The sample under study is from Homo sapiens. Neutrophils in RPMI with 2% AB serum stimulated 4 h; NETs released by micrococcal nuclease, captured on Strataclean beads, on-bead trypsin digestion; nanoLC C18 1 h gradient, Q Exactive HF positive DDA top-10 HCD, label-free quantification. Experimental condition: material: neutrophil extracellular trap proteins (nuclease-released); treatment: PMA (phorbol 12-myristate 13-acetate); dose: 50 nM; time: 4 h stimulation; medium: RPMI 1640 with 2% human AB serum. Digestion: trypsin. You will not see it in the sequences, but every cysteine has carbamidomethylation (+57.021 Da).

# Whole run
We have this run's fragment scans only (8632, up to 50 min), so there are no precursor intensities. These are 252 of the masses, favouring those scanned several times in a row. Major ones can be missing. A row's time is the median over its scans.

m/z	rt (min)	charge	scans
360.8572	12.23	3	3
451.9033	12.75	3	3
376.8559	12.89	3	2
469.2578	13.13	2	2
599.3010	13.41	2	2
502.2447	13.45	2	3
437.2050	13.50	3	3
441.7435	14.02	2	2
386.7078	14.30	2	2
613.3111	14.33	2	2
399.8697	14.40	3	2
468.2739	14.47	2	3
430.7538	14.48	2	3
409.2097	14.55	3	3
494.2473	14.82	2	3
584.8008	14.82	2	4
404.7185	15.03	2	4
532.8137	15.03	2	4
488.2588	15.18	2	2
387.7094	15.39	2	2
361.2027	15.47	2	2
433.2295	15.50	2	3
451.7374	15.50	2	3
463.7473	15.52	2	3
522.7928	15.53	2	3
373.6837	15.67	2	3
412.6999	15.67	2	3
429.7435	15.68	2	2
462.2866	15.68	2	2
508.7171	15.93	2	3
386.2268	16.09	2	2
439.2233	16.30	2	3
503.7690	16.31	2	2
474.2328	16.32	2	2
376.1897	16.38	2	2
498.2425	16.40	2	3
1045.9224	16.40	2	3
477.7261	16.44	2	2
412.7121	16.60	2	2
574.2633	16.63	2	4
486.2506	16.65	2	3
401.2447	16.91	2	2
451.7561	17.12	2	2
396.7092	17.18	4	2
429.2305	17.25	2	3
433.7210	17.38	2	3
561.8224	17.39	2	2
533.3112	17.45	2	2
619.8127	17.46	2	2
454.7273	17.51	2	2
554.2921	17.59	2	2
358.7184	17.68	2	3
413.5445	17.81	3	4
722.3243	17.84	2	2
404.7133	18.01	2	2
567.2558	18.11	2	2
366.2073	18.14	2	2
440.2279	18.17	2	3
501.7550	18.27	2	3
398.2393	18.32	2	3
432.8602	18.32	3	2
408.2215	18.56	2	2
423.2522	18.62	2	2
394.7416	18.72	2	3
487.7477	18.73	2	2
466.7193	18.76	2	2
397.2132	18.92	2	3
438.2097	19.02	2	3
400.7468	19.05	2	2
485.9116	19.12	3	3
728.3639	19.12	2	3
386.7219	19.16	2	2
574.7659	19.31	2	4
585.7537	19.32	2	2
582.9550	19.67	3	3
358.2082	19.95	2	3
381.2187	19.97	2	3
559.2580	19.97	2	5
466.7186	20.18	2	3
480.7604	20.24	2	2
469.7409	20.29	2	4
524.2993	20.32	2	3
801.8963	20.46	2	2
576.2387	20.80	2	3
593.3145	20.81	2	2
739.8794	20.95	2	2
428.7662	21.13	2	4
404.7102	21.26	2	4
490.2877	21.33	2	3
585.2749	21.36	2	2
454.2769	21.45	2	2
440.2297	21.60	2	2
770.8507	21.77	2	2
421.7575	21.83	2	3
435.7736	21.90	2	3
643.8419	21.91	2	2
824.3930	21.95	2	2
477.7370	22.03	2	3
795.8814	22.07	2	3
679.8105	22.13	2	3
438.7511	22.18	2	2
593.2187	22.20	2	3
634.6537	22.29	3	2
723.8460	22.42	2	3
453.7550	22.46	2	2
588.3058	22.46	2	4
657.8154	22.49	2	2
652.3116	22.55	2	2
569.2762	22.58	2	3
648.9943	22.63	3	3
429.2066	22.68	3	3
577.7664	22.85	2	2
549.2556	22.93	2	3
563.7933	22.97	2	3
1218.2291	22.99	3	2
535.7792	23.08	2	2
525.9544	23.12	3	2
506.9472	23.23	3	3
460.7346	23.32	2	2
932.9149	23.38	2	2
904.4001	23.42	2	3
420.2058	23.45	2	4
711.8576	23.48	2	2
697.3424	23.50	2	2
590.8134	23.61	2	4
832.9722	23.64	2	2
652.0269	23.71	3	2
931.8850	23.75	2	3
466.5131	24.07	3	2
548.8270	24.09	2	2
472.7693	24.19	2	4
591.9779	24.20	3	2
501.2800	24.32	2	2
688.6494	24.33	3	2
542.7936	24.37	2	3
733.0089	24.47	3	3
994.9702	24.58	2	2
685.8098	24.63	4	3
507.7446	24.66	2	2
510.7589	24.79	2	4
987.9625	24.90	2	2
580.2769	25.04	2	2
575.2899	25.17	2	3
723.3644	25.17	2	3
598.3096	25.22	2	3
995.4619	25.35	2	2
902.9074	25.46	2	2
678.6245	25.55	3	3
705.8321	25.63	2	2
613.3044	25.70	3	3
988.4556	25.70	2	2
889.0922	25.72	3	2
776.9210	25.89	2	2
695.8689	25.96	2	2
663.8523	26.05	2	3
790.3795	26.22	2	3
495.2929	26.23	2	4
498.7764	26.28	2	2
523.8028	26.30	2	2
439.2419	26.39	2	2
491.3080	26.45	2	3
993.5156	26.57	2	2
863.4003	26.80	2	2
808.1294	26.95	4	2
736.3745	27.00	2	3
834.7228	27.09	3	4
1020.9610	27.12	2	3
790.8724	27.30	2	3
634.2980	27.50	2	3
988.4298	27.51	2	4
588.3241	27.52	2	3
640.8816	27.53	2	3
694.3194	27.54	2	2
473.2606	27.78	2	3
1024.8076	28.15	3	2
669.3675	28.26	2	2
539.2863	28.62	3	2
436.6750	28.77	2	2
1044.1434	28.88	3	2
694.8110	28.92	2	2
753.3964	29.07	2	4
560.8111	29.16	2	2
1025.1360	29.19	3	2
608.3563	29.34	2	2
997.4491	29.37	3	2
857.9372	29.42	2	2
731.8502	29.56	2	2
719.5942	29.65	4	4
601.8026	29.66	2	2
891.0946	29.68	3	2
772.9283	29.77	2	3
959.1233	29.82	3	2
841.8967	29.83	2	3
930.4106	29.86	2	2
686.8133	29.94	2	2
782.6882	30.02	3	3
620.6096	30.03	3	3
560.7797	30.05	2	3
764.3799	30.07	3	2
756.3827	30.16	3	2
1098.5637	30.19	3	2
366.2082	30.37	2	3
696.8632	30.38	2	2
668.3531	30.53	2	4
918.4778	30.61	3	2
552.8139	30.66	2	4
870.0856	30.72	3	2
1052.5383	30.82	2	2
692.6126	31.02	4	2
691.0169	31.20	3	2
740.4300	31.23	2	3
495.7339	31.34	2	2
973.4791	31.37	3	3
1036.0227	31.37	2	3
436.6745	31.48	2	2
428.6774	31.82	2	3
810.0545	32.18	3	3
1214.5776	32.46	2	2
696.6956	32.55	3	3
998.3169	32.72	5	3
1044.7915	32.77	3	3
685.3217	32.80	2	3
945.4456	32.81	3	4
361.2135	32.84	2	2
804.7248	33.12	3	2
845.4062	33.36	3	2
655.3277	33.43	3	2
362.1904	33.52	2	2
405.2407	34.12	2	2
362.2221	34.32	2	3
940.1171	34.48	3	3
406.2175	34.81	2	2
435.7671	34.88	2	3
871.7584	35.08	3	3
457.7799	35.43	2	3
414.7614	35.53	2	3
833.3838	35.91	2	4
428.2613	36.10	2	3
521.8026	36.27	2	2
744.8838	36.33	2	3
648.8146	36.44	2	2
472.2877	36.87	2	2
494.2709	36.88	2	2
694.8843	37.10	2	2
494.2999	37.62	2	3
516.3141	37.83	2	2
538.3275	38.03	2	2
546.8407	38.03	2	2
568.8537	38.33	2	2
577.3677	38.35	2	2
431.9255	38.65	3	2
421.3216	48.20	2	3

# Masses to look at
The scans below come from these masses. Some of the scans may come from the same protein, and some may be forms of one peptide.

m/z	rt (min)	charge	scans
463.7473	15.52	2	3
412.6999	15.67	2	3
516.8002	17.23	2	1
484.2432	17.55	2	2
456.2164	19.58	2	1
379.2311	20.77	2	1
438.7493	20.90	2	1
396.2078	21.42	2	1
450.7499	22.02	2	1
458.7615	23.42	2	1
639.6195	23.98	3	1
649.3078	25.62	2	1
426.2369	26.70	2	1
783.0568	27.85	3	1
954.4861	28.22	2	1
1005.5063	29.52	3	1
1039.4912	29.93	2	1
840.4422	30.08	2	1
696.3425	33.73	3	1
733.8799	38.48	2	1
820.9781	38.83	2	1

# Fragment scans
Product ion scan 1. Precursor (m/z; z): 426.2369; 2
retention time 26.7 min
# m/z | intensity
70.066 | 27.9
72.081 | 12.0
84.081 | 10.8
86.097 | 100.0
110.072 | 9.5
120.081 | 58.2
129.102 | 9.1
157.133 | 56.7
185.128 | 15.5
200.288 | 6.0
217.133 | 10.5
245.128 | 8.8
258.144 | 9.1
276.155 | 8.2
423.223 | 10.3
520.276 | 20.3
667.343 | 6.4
Interpretation: ALFPFEK - 99%
From: Integrin alpha-M (ITGAM, P11215)
Fragment annotation: 70.066 P immonium; 84.081 K-NH3 immonium; 86.097 L/I immonium; 120.081 F immonium; 129.102 y1-H2O; 157.133 a2; 185.128 b2; 217.133 int(FP-CO); 245.128 int(FP); 258.144 y2-H2O; 276.155 y2; 423.223 y3; 520.276 y4; 667.343 y5

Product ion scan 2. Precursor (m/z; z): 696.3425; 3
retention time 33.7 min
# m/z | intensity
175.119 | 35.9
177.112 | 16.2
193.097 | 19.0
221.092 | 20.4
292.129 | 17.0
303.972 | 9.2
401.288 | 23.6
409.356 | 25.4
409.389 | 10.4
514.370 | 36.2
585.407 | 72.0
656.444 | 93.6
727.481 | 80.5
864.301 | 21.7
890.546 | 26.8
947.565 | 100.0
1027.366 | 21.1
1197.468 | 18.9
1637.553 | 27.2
Interpretation: VDSDM[Oxidation]NDAYLGYAAAIILR - 99%
From: Integrin alpha-M (ITGAM, P11215)
Fragment annotation: 175.119 y1; 193.097 int(GY-CO); 221.092 int(GY); 292.129 int(GYA); 401.288 y3; 514.370 y4; 585.407 y5; 656.444 y6; 727.481 y7; 864.301 b8; 890.546 y8; 947.565 y9; 1027.366 b9; 1197.468 b11

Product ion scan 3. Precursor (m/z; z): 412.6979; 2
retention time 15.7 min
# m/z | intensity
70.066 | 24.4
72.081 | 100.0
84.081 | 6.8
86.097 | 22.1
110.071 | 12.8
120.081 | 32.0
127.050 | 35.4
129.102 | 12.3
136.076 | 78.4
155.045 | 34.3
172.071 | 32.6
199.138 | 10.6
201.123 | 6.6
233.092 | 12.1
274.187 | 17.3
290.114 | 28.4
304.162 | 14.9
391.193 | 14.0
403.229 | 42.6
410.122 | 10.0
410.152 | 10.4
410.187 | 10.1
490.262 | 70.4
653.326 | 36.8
Interpretation: GNYSERV - 98%
From: Histone H2A type 1-B/E (H2AC4, P04908) (or a close relative)
Fragment annotation: 72.081 V immonium; 136.076 Y immonium; 155.045 b2-NH3; 172.071 b2; 274.187 y2; 403.229 y3; 490.262 y4; 653.326 y5

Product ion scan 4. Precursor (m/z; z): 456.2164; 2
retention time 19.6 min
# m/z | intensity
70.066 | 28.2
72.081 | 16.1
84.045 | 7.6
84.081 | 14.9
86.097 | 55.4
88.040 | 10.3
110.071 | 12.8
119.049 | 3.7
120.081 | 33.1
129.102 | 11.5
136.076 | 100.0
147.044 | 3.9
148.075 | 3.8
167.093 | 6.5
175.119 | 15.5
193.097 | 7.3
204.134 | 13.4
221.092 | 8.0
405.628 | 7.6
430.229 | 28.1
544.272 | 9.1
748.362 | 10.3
Interpretation: YGFNPEGK - 99%
From: Apolipoprotein B-100 (APOB, P04114)
Fragment annotation: 70.066 P immonium; 84.045 E-H2O immonium; 84.081 K-NH3 immonium; 120.081 F immonium; 129.102 y1-H2O; 136.076 Y immonium; 193.097 a2; 204.134 y2; 221.092 b2; 430.229 y4; 544.272 y5; 748.362 y7

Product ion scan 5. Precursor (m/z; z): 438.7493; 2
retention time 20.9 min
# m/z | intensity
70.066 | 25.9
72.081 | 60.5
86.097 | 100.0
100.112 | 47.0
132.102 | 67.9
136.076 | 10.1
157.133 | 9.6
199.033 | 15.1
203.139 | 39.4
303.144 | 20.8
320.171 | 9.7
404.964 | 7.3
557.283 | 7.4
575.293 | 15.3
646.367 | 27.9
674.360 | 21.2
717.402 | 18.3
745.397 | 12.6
Interpretation: YRPGTVAL - 99%
From: Histone H3.1 (H3C1, P68431) (or a close relative)
Fragment annotation: 70.066 P immonium; 72.081 V immonium; 86.097 L/I immonium; 132.102 y1; 136.076 Y immonium; 203.139 y2; 303.144 b2-NH3; 320.171 b2; 557.283 b5-H2O; 575.293 b5; 646.367 a6; 674.360 b6; 717.402 a7; 745.397 b7

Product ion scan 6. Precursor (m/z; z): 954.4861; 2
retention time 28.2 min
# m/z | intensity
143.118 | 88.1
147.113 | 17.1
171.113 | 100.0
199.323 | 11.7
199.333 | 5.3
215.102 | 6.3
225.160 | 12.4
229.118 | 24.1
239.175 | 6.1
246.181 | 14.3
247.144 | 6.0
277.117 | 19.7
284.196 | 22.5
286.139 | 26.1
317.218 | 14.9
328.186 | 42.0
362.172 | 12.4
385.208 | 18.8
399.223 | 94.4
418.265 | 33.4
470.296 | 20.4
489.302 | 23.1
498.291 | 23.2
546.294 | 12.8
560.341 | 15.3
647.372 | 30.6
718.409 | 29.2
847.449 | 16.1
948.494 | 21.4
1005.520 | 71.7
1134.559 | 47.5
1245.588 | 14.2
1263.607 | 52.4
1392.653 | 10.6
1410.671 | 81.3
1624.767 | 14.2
Interpretation: AVLDVFEEGTEASAATAVK - 99%
From: Alpha-1-antichymotrypsin (SERPINA3, P01011)
Fragment annotation: 143.118 a2; 147.113 y1; 171.113 b2; 215.102 int(DV); 229.118 int(LD); 246.181 y2; 247.144 int(VF); 277.117 int(FE); 284.196 b3; 317.218 y3; 328.186 int(VLD); 362.172 int(DVF); 399.223 b4; 418.265 y4; 470.296 a5; 489.302 y5; 498.291 b5; 560.341 y6; 647.372 y7; 718.409 y8; 847.449 y9; 948.494 y10; 1005.520 y11; 1134.559 y12; 1245.588 y13-H2O; 1263.607 y13; 1392.653 y14-H2O; 1410.671 y14; 1624.767 y16

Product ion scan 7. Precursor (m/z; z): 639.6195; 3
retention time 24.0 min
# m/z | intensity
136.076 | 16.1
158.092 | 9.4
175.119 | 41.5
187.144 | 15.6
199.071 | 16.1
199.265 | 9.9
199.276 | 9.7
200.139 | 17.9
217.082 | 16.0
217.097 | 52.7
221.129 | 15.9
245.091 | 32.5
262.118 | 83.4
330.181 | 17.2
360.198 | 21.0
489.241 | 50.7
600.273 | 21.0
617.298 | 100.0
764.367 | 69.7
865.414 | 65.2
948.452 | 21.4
Interpretation: FNLDTENAM[Oxidation]TFQENAR - 90%
From: Integrin alpha-M (ITGAM, P11215)
Fragment annotation: 158.092 y1-NH3; 175.119 y1; 199.071 int(DT-H2O); 217.082 int(DT); 245.091 b2-NH3; 262.118 b2; 360.198 y3; 489.241 y4; 600.273 y5-NH3; 617.298 y5; 764.367 y6; 865.414 y7; 948.452 y8-CH4SO

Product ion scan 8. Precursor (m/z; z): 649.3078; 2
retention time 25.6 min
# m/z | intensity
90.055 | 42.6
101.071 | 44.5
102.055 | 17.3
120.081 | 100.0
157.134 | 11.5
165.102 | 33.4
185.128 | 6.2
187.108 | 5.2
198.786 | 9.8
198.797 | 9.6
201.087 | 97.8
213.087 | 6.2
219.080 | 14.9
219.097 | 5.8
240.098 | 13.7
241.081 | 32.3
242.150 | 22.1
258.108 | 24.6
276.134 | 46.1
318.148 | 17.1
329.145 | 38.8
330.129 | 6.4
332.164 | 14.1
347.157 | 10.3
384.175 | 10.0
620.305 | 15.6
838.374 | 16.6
Interpretation: FQSSAVM[Oxidation]ALQEA - 99%
From: Histone H3.1 (H3C1, P68431) (or a close relative)
Fragment annotation: 90.055 y1; 101.071 Q immonium; 102.055 E immonium; 120.081 F immonium; 157.134 int(AL-CO); 185.128 int(AL); 201.087 y2-H2O; 219.080 int(M[Oxidation]A); 219.097 y2; 240.098 int(QE-H2O); 242.150 int(LQ); 258.108 int(QE); 276.134 b2; 318.148 int(AVM[Oxidation]); 329.145 y3-H2O; 330.129 y3-NH3; 332.164 int(M[Oxidation]AL); 347.157 y3; 620.305 b6; 838.374 b8

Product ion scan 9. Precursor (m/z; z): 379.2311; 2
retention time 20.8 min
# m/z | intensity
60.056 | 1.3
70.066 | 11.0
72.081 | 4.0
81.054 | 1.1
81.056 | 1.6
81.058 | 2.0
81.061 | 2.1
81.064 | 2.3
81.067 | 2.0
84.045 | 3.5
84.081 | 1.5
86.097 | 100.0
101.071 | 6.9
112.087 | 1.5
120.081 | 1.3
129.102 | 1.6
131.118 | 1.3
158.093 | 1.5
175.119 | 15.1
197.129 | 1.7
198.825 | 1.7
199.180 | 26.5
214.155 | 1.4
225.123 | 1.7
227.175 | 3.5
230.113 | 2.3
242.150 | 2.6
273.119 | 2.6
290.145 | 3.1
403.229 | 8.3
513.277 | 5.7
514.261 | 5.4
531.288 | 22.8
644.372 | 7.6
Interpretation: LLGIADR - 80%; LIPASTR - 15%
From: Dysferlin (DYSF, O75923), if the peptide is right
Fragment annotation under the best match: 86.097 L/I immonium; 112.087 R-NH3 immonium; 158.093 y1-NH3; 175.119 y1; 199.180 a2; 227.175 b2; 242.150 int(GIA); 273.119 y2-NH3; 290.145 y2; 513.277 y5-H2O; 514.261 y5-NH3; 531.288 y5; 644.372 y6

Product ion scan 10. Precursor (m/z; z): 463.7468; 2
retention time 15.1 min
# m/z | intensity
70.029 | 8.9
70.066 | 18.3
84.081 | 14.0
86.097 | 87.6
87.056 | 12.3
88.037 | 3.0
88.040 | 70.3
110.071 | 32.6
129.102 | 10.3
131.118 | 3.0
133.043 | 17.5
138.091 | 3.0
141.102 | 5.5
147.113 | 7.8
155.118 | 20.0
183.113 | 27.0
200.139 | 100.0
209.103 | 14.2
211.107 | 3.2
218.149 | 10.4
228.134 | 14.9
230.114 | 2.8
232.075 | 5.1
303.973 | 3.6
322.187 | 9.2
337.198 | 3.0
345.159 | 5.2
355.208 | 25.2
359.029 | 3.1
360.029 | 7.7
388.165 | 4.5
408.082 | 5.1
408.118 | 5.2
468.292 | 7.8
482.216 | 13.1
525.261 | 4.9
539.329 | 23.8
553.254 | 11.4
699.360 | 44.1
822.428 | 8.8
Interpretation: NLCAIHAK - 99%
From: Histone H3.1 (H3C1, P68431) (or a close relative)
Fragment annotation: 84.081 K-NH3 immonium; 86.097 L/I immonium; 87.056 a1; 110.071 H immonium; 129.102 y1-H2O; 133.043 C(cam) immonium; 147.113 y1; 200.139 a2; 209.103 int(HA); 211.107 b2-NH3; 218.149 y2; 228.134 b2; 232.075 int(CA); 322.187 int(AIH); 337.198 y3-H2O; 345.159 int(LCA); 355.208 y3; 388.165 b3; 468.292 y4; 482.216 int(CAIH); 539.329 y5; 699.360 y6

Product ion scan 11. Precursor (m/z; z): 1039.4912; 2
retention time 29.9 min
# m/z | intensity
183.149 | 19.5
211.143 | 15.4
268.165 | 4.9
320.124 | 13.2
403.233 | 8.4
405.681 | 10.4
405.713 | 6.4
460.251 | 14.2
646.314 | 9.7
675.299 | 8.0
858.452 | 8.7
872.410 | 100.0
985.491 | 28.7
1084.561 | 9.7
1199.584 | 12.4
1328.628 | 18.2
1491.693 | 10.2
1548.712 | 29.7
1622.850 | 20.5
Interpretation: FGDPLGYEDVIPEADREGV - 99%
From: Integrin alpha-M (ITGAM, P11215)
Fragment annotation: 183.149 int(PL-CO); 211.143 int(PL); 268.165 int(PLG); 320.124 b3; 460.251 y4; 646.314 y6; 675.299 int(PLGYED); 872.410 y8; 985.491 y9; 1084.561 y10; 1199.584 y11; 1328.628 y12; 1491.693 y13; 1548.712 y14

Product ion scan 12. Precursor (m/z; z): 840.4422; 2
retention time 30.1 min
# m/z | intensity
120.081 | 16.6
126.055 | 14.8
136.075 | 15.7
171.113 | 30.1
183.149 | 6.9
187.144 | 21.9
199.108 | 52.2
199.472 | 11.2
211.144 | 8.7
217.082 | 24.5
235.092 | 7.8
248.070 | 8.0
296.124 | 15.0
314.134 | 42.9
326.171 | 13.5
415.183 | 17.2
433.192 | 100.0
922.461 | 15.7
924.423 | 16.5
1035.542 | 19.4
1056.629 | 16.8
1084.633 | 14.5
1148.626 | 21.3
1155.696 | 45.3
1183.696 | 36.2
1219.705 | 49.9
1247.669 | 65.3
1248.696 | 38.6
Interpretation: FNRPFLM[Oxidation]IIVPTDT - 85%
From: Alpha-1-antichymotrypsin (SERPINA3, P01011)
Fragment annotation: 120.081 F immonium; 217.082 y2-H2O; 235.092 y2; 296.124 int(PTD-H2O); 314.134 int(PTD); 415.183 y4-H2O; 433.192 y4; 922.461 b7; 1035.542 b8; 1084.633 b9-CH4SO; 1148.626 b9; 1183.696 b10-CH4SO

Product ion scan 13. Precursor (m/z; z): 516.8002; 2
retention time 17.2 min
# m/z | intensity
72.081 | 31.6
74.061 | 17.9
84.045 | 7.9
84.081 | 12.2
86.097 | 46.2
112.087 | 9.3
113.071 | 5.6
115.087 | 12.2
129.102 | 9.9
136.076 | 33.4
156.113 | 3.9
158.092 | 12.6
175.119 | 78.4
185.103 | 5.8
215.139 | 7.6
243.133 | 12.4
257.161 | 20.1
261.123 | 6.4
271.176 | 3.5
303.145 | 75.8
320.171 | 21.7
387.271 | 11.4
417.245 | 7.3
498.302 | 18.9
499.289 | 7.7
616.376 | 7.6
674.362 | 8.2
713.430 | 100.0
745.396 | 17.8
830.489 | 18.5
Compared with scan 5, this peptide measures about 156.10 Da heavier. The peaks in common include scan 5's b2, b6 and b7.
Interpretation: YRPGTVALR - 99%
From: Histone H3.1 (H3C1, P68431) (or a close relative)
Fragment annotation: 72.081 V immonium; 74.061 T immonium; 86.097 L/I immonium; 112.087 R-NH3 immonium; 136.076 Y immonium; 158.092 y1-NH3; 175.119 y1; 271.176 y2-NH3; 303.145 b2-NH3; 320.171 b2; 616.376 y6; 674.362 b6; 713.430 y7; 745.396 b7

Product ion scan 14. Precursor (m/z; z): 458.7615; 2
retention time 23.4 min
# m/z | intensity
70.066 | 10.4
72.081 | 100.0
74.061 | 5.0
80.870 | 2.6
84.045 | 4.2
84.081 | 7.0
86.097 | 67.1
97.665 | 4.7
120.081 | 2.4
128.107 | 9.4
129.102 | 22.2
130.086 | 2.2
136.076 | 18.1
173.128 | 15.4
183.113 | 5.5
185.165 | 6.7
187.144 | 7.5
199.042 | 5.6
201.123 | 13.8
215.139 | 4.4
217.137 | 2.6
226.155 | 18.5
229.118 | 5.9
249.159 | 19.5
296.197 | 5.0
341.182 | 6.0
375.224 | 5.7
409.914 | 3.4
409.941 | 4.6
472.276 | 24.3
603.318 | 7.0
Interpretation: VTIMPKDI - 99%
From: Histone H3.1 (H3C1, P68431) (or a close relative)
Fragment annotation: 70.066 P immonium; 72.081 V immonium; 74.061 T immonium; 84.081 K-NH3 immonium; 86.097 L/I immonium; 173.128 a2; 183.113 b2-H2O; 187.144 int(TI-CO); 201.123 b2; 215.139 int(TI); 226.155 int(PK); 229.118 y2-H2O; 296.197 b3-H2O; 341.182 int(PKD); 375.224 y3; 472.276 y4; 603.318 y5

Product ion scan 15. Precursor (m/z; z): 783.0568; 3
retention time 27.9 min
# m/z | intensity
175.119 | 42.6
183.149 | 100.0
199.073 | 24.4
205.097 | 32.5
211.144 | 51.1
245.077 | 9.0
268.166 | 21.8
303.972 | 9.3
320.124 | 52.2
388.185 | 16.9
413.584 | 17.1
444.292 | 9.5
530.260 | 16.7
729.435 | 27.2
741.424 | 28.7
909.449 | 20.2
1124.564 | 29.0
Interpretation: FGDPLGYEDVIPEADREGVIR - 90%
From: Integrin alpha-M (ITGAM, P11215)
Fragment annotation: 175.119 y1; 183.149 int(PL-CO); 205.097 b2; 211.144 int(PL); 245.077 int(ED); 268.166 int(PLG); 320.124 b3; 444.292 y4; 530.260 b5; 729.435 y6; 909.449 y16^2+; 1124.564 y10-NH3

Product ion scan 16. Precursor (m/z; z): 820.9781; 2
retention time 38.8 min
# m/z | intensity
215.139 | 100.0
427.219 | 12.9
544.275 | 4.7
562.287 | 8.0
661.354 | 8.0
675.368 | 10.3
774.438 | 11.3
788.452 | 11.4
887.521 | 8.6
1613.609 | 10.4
Interpretation: VPSYTLILPSLELPV - 90%
From: Apolipoprotein B-100 (APOB, P04114)
Fragment annotation: 215.139 y2; 427.219 int(PSLE); 562.287 int(PSYTL); 661.354 b6; 675.368 int(PSYTLI); 774.438 b7; 887.521 b8

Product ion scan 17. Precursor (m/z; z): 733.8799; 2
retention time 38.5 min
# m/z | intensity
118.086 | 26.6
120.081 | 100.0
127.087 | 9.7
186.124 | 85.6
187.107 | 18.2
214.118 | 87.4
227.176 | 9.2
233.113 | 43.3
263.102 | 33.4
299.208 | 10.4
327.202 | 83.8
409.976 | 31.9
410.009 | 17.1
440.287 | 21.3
Interpretation: NVLIFDLGGGTFDV - 90%
From: Heat shock 70 kDa protein 1A (HSPA1A, P0DMV8) (or a close relative)
Fragment annotation: 118.086 y1; 120.081 F immonium; 186.124 a2; 214.118 b2; 227.176 int(LI); 233.113 y2; 263.102 int(FD); 299.208 a3; 327.202 b3; 440.287 b4

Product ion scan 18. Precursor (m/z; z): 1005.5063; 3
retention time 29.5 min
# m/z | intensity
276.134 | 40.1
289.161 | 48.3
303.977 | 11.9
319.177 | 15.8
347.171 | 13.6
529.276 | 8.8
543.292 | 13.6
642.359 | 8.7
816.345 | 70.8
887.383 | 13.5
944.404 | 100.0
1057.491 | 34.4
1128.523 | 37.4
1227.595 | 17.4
Interpretation: FGAALTVLGDVNGDKLTDVAIGAPGEEDNR - 90%
From: Integrin alpha-M (ITGAM, P11215)
Fragment annotation: 276.134 b3; 289.161 y2; 319.177 a4; 347.171 b4; 543.292 b6-H2O; 642.359 b7-H2O; 816.345 y7; 887.383 y8; 944.404 y9; 1057.491 y10; 1128.523 y11; 1227.595 y12

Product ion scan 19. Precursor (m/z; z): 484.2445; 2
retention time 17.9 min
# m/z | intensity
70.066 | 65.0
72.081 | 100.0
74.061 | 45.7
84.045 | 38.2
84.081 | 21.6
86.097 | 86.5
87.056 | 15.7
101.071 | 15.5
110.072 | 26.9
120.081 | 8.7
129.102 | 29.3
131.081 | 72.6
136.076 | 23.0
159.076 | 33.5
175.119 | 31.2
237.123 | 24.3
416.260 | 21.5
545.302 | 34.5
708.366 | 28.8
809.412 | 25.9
Interpretation: SATYELQR - 99%
From: Apolipoprotein B-100 (APOB, P04114)
Fragment annotation: 74.061 T immonium; 84.045 E-H2O immonium; 86.097 L/I immonium; 101.071 Q immonium; 131.081 a2; 136.076 Y immonium; 159.076 b2; 175.119 y1; 416.260 y3; 545.302 y4; 708.366 y5; 809.412 y6

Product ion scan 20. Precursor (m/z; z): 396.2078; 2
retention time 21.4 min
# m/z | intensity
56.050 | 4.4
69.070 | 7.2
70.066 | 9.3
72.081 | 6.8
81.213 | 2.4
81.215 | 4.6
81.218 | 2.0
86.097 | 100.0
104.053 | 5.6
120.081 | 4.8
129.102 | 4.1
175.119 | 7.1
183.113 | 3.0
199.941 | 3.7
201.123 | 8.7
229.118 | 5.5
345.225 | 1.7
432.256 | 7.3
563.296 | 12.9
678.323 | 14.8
Interpretation: IDMSGLR - 99%
From: Plastin-2 (LCP1, P13796)
Fragment annotation: 86.097 L/I immonium; 104.053 M immonium; 175.119 y1; 201.123 a2; 229.118 b2; 345.225 y3; 432.256 y4; 563.296 y5; 678.323 y6

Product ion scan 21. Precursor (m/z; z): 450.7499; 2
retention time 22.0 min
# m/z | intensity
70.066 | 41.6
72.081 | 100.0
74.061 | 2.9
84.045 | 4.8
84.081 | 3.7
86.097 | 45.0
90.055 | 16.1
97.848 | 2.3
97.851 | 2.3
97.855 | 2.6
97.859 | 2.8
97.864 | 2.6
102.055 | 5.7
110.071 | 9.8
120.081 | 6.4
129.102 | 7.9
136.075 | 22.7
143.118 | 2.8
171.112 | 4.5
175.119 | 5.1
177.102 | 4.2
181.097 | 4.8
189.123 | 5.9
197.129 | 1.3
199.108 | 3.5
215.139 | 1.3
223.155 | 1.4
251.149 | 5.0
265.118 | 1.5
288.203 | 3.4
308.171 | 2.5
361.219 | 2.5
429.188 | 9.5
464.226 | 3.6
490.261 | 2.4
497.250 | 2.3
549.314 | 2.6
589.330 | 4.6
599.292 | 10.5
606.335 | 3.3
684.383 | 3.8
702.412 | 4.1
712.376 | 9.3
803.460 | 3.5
Interpretation: YQHIGLVA - 90%
From: Integrin alpha-M (ITGAM, P11215)
Fragment annotation: 72.081 V immonium; 84.045 Q-NH3 immonium; 86.097 L/I immonium; 90.055 y1; 110.071 H immonium; 136.075 Y immonium; 171.112 y2-H2O; 189.123 y2; 223.155 int(HI-CO); 251.149 int(HI); 308.171 int(HIG); 429.188 b3; 599.292 b5; 684.383 a6; 712.376 b6

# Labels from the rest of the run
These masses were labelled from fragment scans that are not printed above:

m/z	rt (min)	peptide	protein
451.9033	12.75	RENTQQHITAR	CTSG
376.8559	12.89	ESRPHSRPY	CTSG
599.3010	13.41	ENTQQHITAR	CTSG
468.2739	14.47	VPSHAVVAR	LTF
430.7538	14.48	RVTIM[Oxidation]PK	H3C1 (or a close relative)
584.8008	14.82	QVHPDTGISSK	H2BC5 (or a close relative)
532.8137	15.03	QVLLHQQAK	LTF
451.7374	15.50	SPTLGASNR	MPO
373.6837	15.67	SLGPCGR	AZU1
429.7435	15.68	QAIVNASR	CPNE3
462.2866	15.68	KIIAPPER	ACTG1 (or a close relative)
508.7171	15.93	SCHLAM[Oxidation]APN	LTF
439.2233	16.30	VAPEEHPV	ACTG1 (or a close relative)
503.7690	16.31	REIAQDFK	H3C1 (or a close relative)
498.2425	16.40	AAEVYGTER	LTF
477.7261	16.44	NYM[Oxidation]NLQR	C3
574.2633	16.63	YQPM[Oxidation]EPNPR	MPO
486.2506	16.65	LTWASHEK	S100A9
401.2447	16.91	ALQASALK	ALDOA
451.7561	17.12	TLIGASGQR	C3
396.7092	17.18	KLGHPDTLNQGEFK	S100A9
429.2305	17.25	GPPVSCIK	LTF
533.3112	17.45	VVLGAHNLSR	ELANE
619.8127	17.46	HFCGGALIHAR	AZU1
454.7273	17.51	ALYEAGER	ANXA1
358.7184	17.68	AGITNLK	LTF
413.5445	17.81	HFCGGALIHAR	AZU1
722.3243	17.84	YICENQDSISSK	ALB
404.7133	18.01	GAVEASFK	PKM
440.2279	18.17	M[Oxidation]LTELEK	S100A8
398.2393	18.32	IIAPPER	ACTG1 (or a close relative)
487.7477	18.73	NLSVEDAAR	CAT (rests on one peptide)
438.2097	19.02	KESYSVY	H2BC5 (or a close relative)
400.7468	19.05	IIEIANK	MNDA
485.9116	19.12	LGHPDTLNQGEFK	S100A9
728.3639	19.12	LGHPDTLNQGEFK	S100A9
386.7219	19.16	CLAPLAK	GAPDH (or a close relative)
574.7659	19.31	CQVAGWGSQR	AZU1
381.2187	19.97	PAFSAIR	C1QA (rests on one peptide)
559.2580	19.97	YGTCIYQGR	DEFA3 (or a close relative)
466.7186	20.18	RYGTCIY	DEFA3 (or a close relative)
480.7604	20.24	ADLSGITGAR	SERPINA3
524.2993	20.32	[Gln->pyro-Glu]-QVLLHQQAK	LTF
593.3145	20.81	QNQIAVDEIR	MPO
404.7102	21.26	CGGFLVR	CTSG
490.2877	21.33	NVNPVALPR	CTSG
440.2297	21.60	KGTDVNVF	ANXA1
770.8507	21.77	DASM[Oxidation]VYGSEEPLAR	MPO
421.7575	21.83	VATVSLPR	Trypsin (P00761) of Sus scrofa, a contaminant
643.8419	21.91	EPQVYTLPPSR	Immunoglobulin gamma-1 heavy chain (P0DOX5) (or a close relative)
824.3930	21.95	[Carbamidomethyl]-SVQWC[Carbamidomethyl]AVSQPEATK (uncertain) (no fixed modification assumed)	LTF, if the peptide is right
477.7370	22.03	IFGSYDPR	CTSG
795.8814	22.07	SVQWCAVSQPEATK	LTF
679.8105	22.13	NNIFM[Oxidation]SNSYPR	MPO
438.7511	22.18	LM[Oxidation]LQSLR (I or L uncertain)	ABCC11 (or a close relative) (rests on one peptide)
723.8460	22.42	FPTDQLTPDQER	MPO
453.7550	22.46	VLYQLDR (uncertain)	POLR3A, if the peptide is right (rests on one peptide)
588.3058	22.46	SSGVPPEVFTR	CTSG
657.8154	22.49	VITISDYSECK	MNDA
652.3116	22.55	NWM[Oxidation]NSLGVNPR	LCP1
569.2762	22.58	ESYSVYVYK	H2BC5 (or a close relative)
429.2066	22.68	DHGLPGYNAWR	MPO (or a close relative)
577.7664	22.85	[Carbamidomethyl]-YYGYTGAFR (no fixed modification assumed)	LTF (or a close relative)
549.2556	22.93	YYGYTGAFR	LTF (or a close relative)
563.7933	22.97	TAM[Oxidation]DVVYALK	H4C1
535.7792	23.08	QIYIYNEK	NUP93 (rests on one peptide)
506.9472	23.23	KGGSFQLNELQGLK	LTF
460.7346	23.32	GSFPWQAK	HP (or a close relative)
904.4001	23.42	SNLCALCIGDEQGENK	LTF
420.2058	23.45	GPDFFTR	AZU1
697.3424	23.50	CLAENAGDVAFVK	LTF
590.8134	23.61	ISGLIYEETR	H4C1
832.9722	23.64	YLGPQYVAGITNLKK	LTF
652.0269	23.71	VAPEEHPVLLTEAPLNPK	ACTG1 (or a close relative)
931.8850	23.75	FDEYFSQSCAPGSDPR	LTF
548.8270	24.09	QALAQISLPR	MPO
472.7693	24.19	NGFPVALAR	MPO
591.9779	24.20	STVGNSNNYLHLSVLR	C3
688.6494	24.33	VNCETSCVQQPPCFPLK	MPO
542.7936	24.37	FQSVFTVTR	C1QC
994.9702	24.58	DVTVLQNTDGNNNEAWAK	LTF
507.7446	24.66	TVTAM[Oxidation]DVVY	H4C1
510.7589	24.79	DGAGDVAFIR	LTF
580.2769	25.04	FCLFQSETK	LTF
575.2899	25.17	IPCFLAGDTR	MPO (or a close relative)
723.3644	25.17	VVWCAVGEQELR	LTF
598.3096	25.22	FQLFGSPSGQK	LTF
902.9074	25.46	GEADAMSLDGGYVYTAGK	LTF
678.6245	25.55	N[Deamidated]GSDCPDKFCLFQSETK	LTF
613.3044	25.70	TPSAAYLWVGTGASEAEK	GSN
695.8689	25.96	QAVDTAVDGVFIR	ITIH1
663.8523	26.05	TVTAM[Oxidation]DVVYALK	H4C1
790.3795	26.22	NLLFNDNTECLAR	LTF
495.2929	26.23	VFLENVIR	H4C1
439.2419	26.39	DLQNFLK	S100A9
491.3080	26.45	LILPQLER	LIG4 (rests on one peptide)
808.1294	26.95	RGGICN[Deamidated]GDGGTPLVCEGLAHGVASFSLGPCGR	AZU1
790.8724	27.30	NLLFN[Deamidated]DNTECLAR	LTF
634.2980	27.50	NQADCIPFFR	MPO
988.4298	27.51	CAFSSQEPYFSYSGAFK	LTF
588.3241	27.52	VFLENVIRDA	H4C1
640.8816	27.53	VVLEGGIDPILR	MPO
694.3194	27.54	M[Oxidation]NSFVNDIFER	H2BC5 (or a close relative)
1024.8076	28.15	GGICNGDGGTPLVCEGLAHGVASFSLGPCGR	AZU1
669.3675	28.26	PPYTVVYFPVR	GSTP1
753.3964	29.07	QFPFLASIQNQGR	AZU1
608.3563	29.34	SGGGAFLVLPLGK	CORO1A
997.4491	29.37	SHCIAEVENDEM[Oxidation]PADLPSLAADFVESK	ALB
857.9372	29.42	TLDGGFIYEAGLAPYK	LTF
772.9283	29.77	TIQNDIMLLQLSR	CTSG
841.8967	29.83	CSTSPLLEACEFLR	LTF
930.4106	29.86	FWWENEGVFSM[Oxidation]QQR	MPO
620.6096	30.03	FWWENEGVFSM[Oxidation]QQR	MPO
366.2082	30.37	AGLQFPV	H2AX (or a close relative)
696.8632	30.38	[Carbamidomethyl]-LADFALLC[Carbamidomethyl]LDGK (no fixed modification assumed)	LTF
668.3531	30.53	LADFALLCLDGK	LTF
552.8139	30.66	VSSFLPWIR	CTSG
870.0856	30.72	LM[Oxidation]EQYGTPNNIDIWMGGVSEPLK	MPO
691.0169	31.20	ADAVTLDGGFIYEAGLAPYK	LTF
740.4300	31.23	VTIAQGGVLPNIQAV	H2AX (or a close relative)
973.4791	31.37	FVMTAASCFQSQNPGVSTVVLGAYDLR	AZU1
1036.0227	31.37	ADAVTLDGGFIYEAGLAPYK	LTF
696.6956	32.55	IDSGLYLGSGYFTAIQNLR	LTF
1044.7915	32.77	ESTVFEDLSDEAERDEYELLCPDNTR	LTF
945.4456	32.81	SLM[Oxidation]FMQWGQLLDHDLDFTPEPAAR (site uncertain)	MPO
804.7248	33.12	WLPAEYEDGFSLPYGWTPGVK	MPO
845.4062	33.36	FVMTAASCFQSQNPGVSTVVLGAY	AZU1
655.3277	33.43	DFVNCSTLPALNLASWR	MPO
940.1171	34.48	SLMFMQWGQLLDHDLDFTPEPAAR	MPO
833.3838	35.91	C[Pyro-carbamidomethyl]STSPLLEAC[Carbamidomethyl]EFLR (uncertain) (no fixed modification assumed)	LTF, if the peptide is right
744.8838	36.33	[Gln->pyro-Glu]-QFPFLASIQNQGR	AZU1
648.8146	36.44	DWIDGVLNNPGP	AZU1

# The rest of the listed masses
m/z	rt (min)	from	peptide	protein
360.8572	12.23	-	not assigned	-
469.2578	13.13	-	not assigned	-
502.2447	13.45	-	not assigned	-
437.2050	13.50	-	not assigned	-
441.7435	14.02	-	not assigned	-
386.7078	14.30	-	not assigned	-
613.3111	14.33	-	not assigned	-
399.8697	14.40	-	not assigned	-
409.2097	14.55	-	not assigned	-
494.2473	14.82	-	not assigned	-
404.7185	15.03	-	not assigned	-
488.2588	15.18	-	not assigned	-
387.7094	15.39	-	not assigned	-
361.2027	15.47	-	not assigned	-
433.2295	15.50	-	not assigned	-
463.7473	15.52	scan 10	NLCAIHAK	H3C1 (or a close relative)
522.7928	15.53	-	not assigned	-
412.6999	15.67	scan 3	GNYSERV	H2AC4 (or a close relative)
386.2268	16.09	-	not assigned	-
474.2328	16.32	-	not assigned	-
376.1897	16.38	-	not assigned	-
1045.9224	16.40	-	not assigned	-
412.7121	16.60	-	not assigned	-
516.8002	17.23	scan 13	YRPGTVALR	H3C1 (or a close relative)
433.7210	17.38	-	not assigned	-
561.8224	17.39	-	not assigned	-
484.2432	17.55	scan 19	SATYELQR	APOB
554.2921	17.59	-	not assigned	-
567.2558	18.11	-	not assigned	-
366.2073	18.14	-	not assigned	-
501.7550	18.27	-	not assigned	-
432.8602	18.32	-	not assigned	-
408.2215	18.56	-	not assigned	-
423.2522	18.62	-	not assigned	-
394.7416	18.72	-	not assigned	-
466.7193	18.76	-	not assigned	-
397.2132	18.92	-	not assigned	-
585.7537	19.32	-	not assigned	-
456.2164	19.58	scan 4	YGFNPEGK	APOB
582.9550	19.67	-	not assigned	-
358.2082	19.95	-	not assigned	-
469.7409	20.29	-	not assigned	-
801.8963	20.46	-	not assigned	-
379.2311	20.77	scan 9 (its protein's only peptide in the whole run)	LLGIADR (uncertain)	DYSF, if the peptide is right (rests on one peptide)
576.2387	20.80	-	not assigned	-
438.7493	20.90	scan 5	YRPGTVAL	H3C1 (or a close relative)
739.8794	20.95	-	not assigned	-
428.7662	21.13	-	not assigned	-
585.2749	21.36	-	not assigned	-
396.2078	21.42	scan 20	IDMSGLR	LCP1
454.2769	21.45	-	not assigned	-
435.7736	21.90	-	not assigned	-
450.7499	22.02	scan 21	YQHIGLVA	ITGAM
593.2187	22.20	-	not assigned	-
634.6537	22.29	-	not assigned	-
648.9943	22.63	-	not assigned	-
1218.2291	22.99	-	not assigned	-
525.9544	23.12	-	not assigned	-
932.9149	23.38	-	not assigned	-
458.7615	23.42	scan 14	VTIMPKDI	H3C1 (or a close relative)
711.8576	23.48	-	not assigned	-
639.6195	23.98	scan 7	FNLDTENAM[Oxidation]TFQENAR	ITGAM
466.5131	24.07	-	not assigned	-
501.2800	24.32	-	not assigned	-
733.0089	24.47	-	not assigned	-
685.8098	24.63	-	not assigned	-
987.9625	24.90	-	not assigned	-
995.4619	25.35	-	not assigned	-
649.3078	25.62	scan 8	FQSSAVM[Oxidation]ALQEA	H3C1 (or a close relative)
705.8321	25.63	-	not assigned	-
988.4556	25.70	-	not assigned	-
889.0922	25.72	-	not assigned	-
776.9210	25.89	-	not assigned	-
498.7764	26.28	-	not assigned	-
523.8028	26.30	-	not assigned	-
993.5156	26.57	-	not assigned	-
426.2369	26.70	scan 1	ALFPFEK	ITGAM
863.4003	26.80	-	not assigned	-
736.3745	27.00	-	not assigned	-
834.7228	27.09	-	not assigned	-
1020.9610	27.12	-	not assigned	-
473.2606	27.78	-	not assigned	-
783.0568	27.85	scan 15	FGDPLGYEDVIPEADREGVIR	ITGAM
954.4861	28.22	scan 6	AVLDVFEEGTEASAATAVK	SERPINA3
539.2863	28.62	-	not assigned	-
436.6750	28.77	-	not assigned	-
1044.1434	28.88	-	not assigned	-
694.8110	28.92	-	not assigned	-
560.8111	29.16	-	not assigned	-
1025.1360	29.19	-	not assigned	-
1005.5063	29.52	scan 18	FGAALTVLGDVNGDKLTDVAIGAPGEEDNR	ITGAM
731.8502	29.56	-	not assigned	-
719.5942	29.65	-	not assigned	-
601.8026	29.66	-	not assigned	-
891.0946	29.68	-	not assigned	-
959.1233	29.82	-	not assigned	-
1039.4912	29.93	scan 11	FGDPLGYEDVIPEADREGV	ITGAM
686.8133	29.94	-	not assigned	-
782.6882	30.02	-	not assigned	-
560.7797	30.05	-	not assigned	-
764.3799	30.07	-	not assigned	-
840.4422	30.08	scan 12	FNRPFLM[Oxidation]IIVPTDT	SERPINA3
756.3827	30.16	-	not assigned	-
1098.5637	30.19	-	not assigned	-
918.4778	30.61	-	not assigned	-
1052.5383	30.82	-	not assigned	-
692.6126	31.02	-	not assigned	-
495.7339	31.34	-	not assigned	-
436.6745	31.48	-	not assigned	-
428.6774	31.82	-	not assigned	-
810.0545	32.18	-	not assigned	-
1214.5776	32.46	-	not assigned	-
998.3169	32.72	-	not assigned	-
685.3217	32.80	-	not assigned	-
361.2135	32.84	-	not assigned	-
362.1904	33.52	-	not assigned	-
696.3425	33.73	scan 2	VDSDM[Oxidation]NDAYLGYAAAIILR	ITGAM
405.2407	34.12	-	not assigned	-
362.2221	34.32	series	likely an ethoxylated polymer, in a series 44.026 Da apart in neutral mass	-
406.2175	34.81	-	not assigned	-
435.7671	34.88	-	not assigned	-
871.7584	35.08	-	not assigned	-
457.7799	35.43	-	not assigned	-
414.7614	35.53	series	likely an ethoxylated polymer, in a series 44.026 Da apart in neutral mass	-
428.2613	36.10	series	likely an ethoxylated polymer, in a series 44.026 Da apart in neutral mass	-
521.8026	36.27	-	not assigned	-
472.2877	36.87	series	likely an ethoxylated polymer, in a series 44.026 Da apart in neutral mass	-
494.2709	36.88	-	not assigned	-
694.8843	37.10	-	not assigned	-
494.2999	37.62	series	likely an ethoxylated polymer, in a series 44.026 Da apart in neutral mass	-
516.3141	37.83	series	likely an ethoxylated polymer, in a series 44.026 Da apart in neutral mass	-
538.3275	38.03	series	likely an ethoxylated polymer, in a series 44.026 Da apart in neutral mass	-
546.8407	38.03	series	likely an ethoxylated polymer, in a series 44.026 Da apart in neutral mass	-
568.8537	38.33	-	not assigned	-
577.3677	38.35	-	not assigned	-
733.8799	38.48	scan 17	NVLIFDLGGGTFDV	HSPA1A (or a close relative)
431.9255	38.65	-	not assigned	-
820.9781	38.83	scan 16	VPSYTLILPSLELPV	APOB
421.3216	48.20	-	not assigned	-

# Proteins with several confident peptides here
- Scans 1, 2, 7, 11, 15, 18 and 21: 7 peptides of Integrin alpha-M (ITGAM, P11215). These scans cover residues 17-32, 262-282, 395-413, 426-433, 520-549 and 762-768 of its 1152 residues.
- Scans 4, 16 and 19: 3 peptides of Apolipoprotein B-100 (APOB, P04114). These scans cover residues 103-110, 1017-1024 and 3292-3306 of its 4563 residues.
- Scans 5, 8, 10, 13 and 14: 5 peptides of Histone H3.1 (H3C1, P68431). These scans cover residues 42-50, 85-96, 109-116 and 118-125 of its 136 residues. Each could also come from a close relative.
- Scans 6 and 12: 2 peptides of Alpha-1-antichymotrypsin (SERPINA3, P01011). These scans cover residues 361-379 and 395-408 of its 423 residues.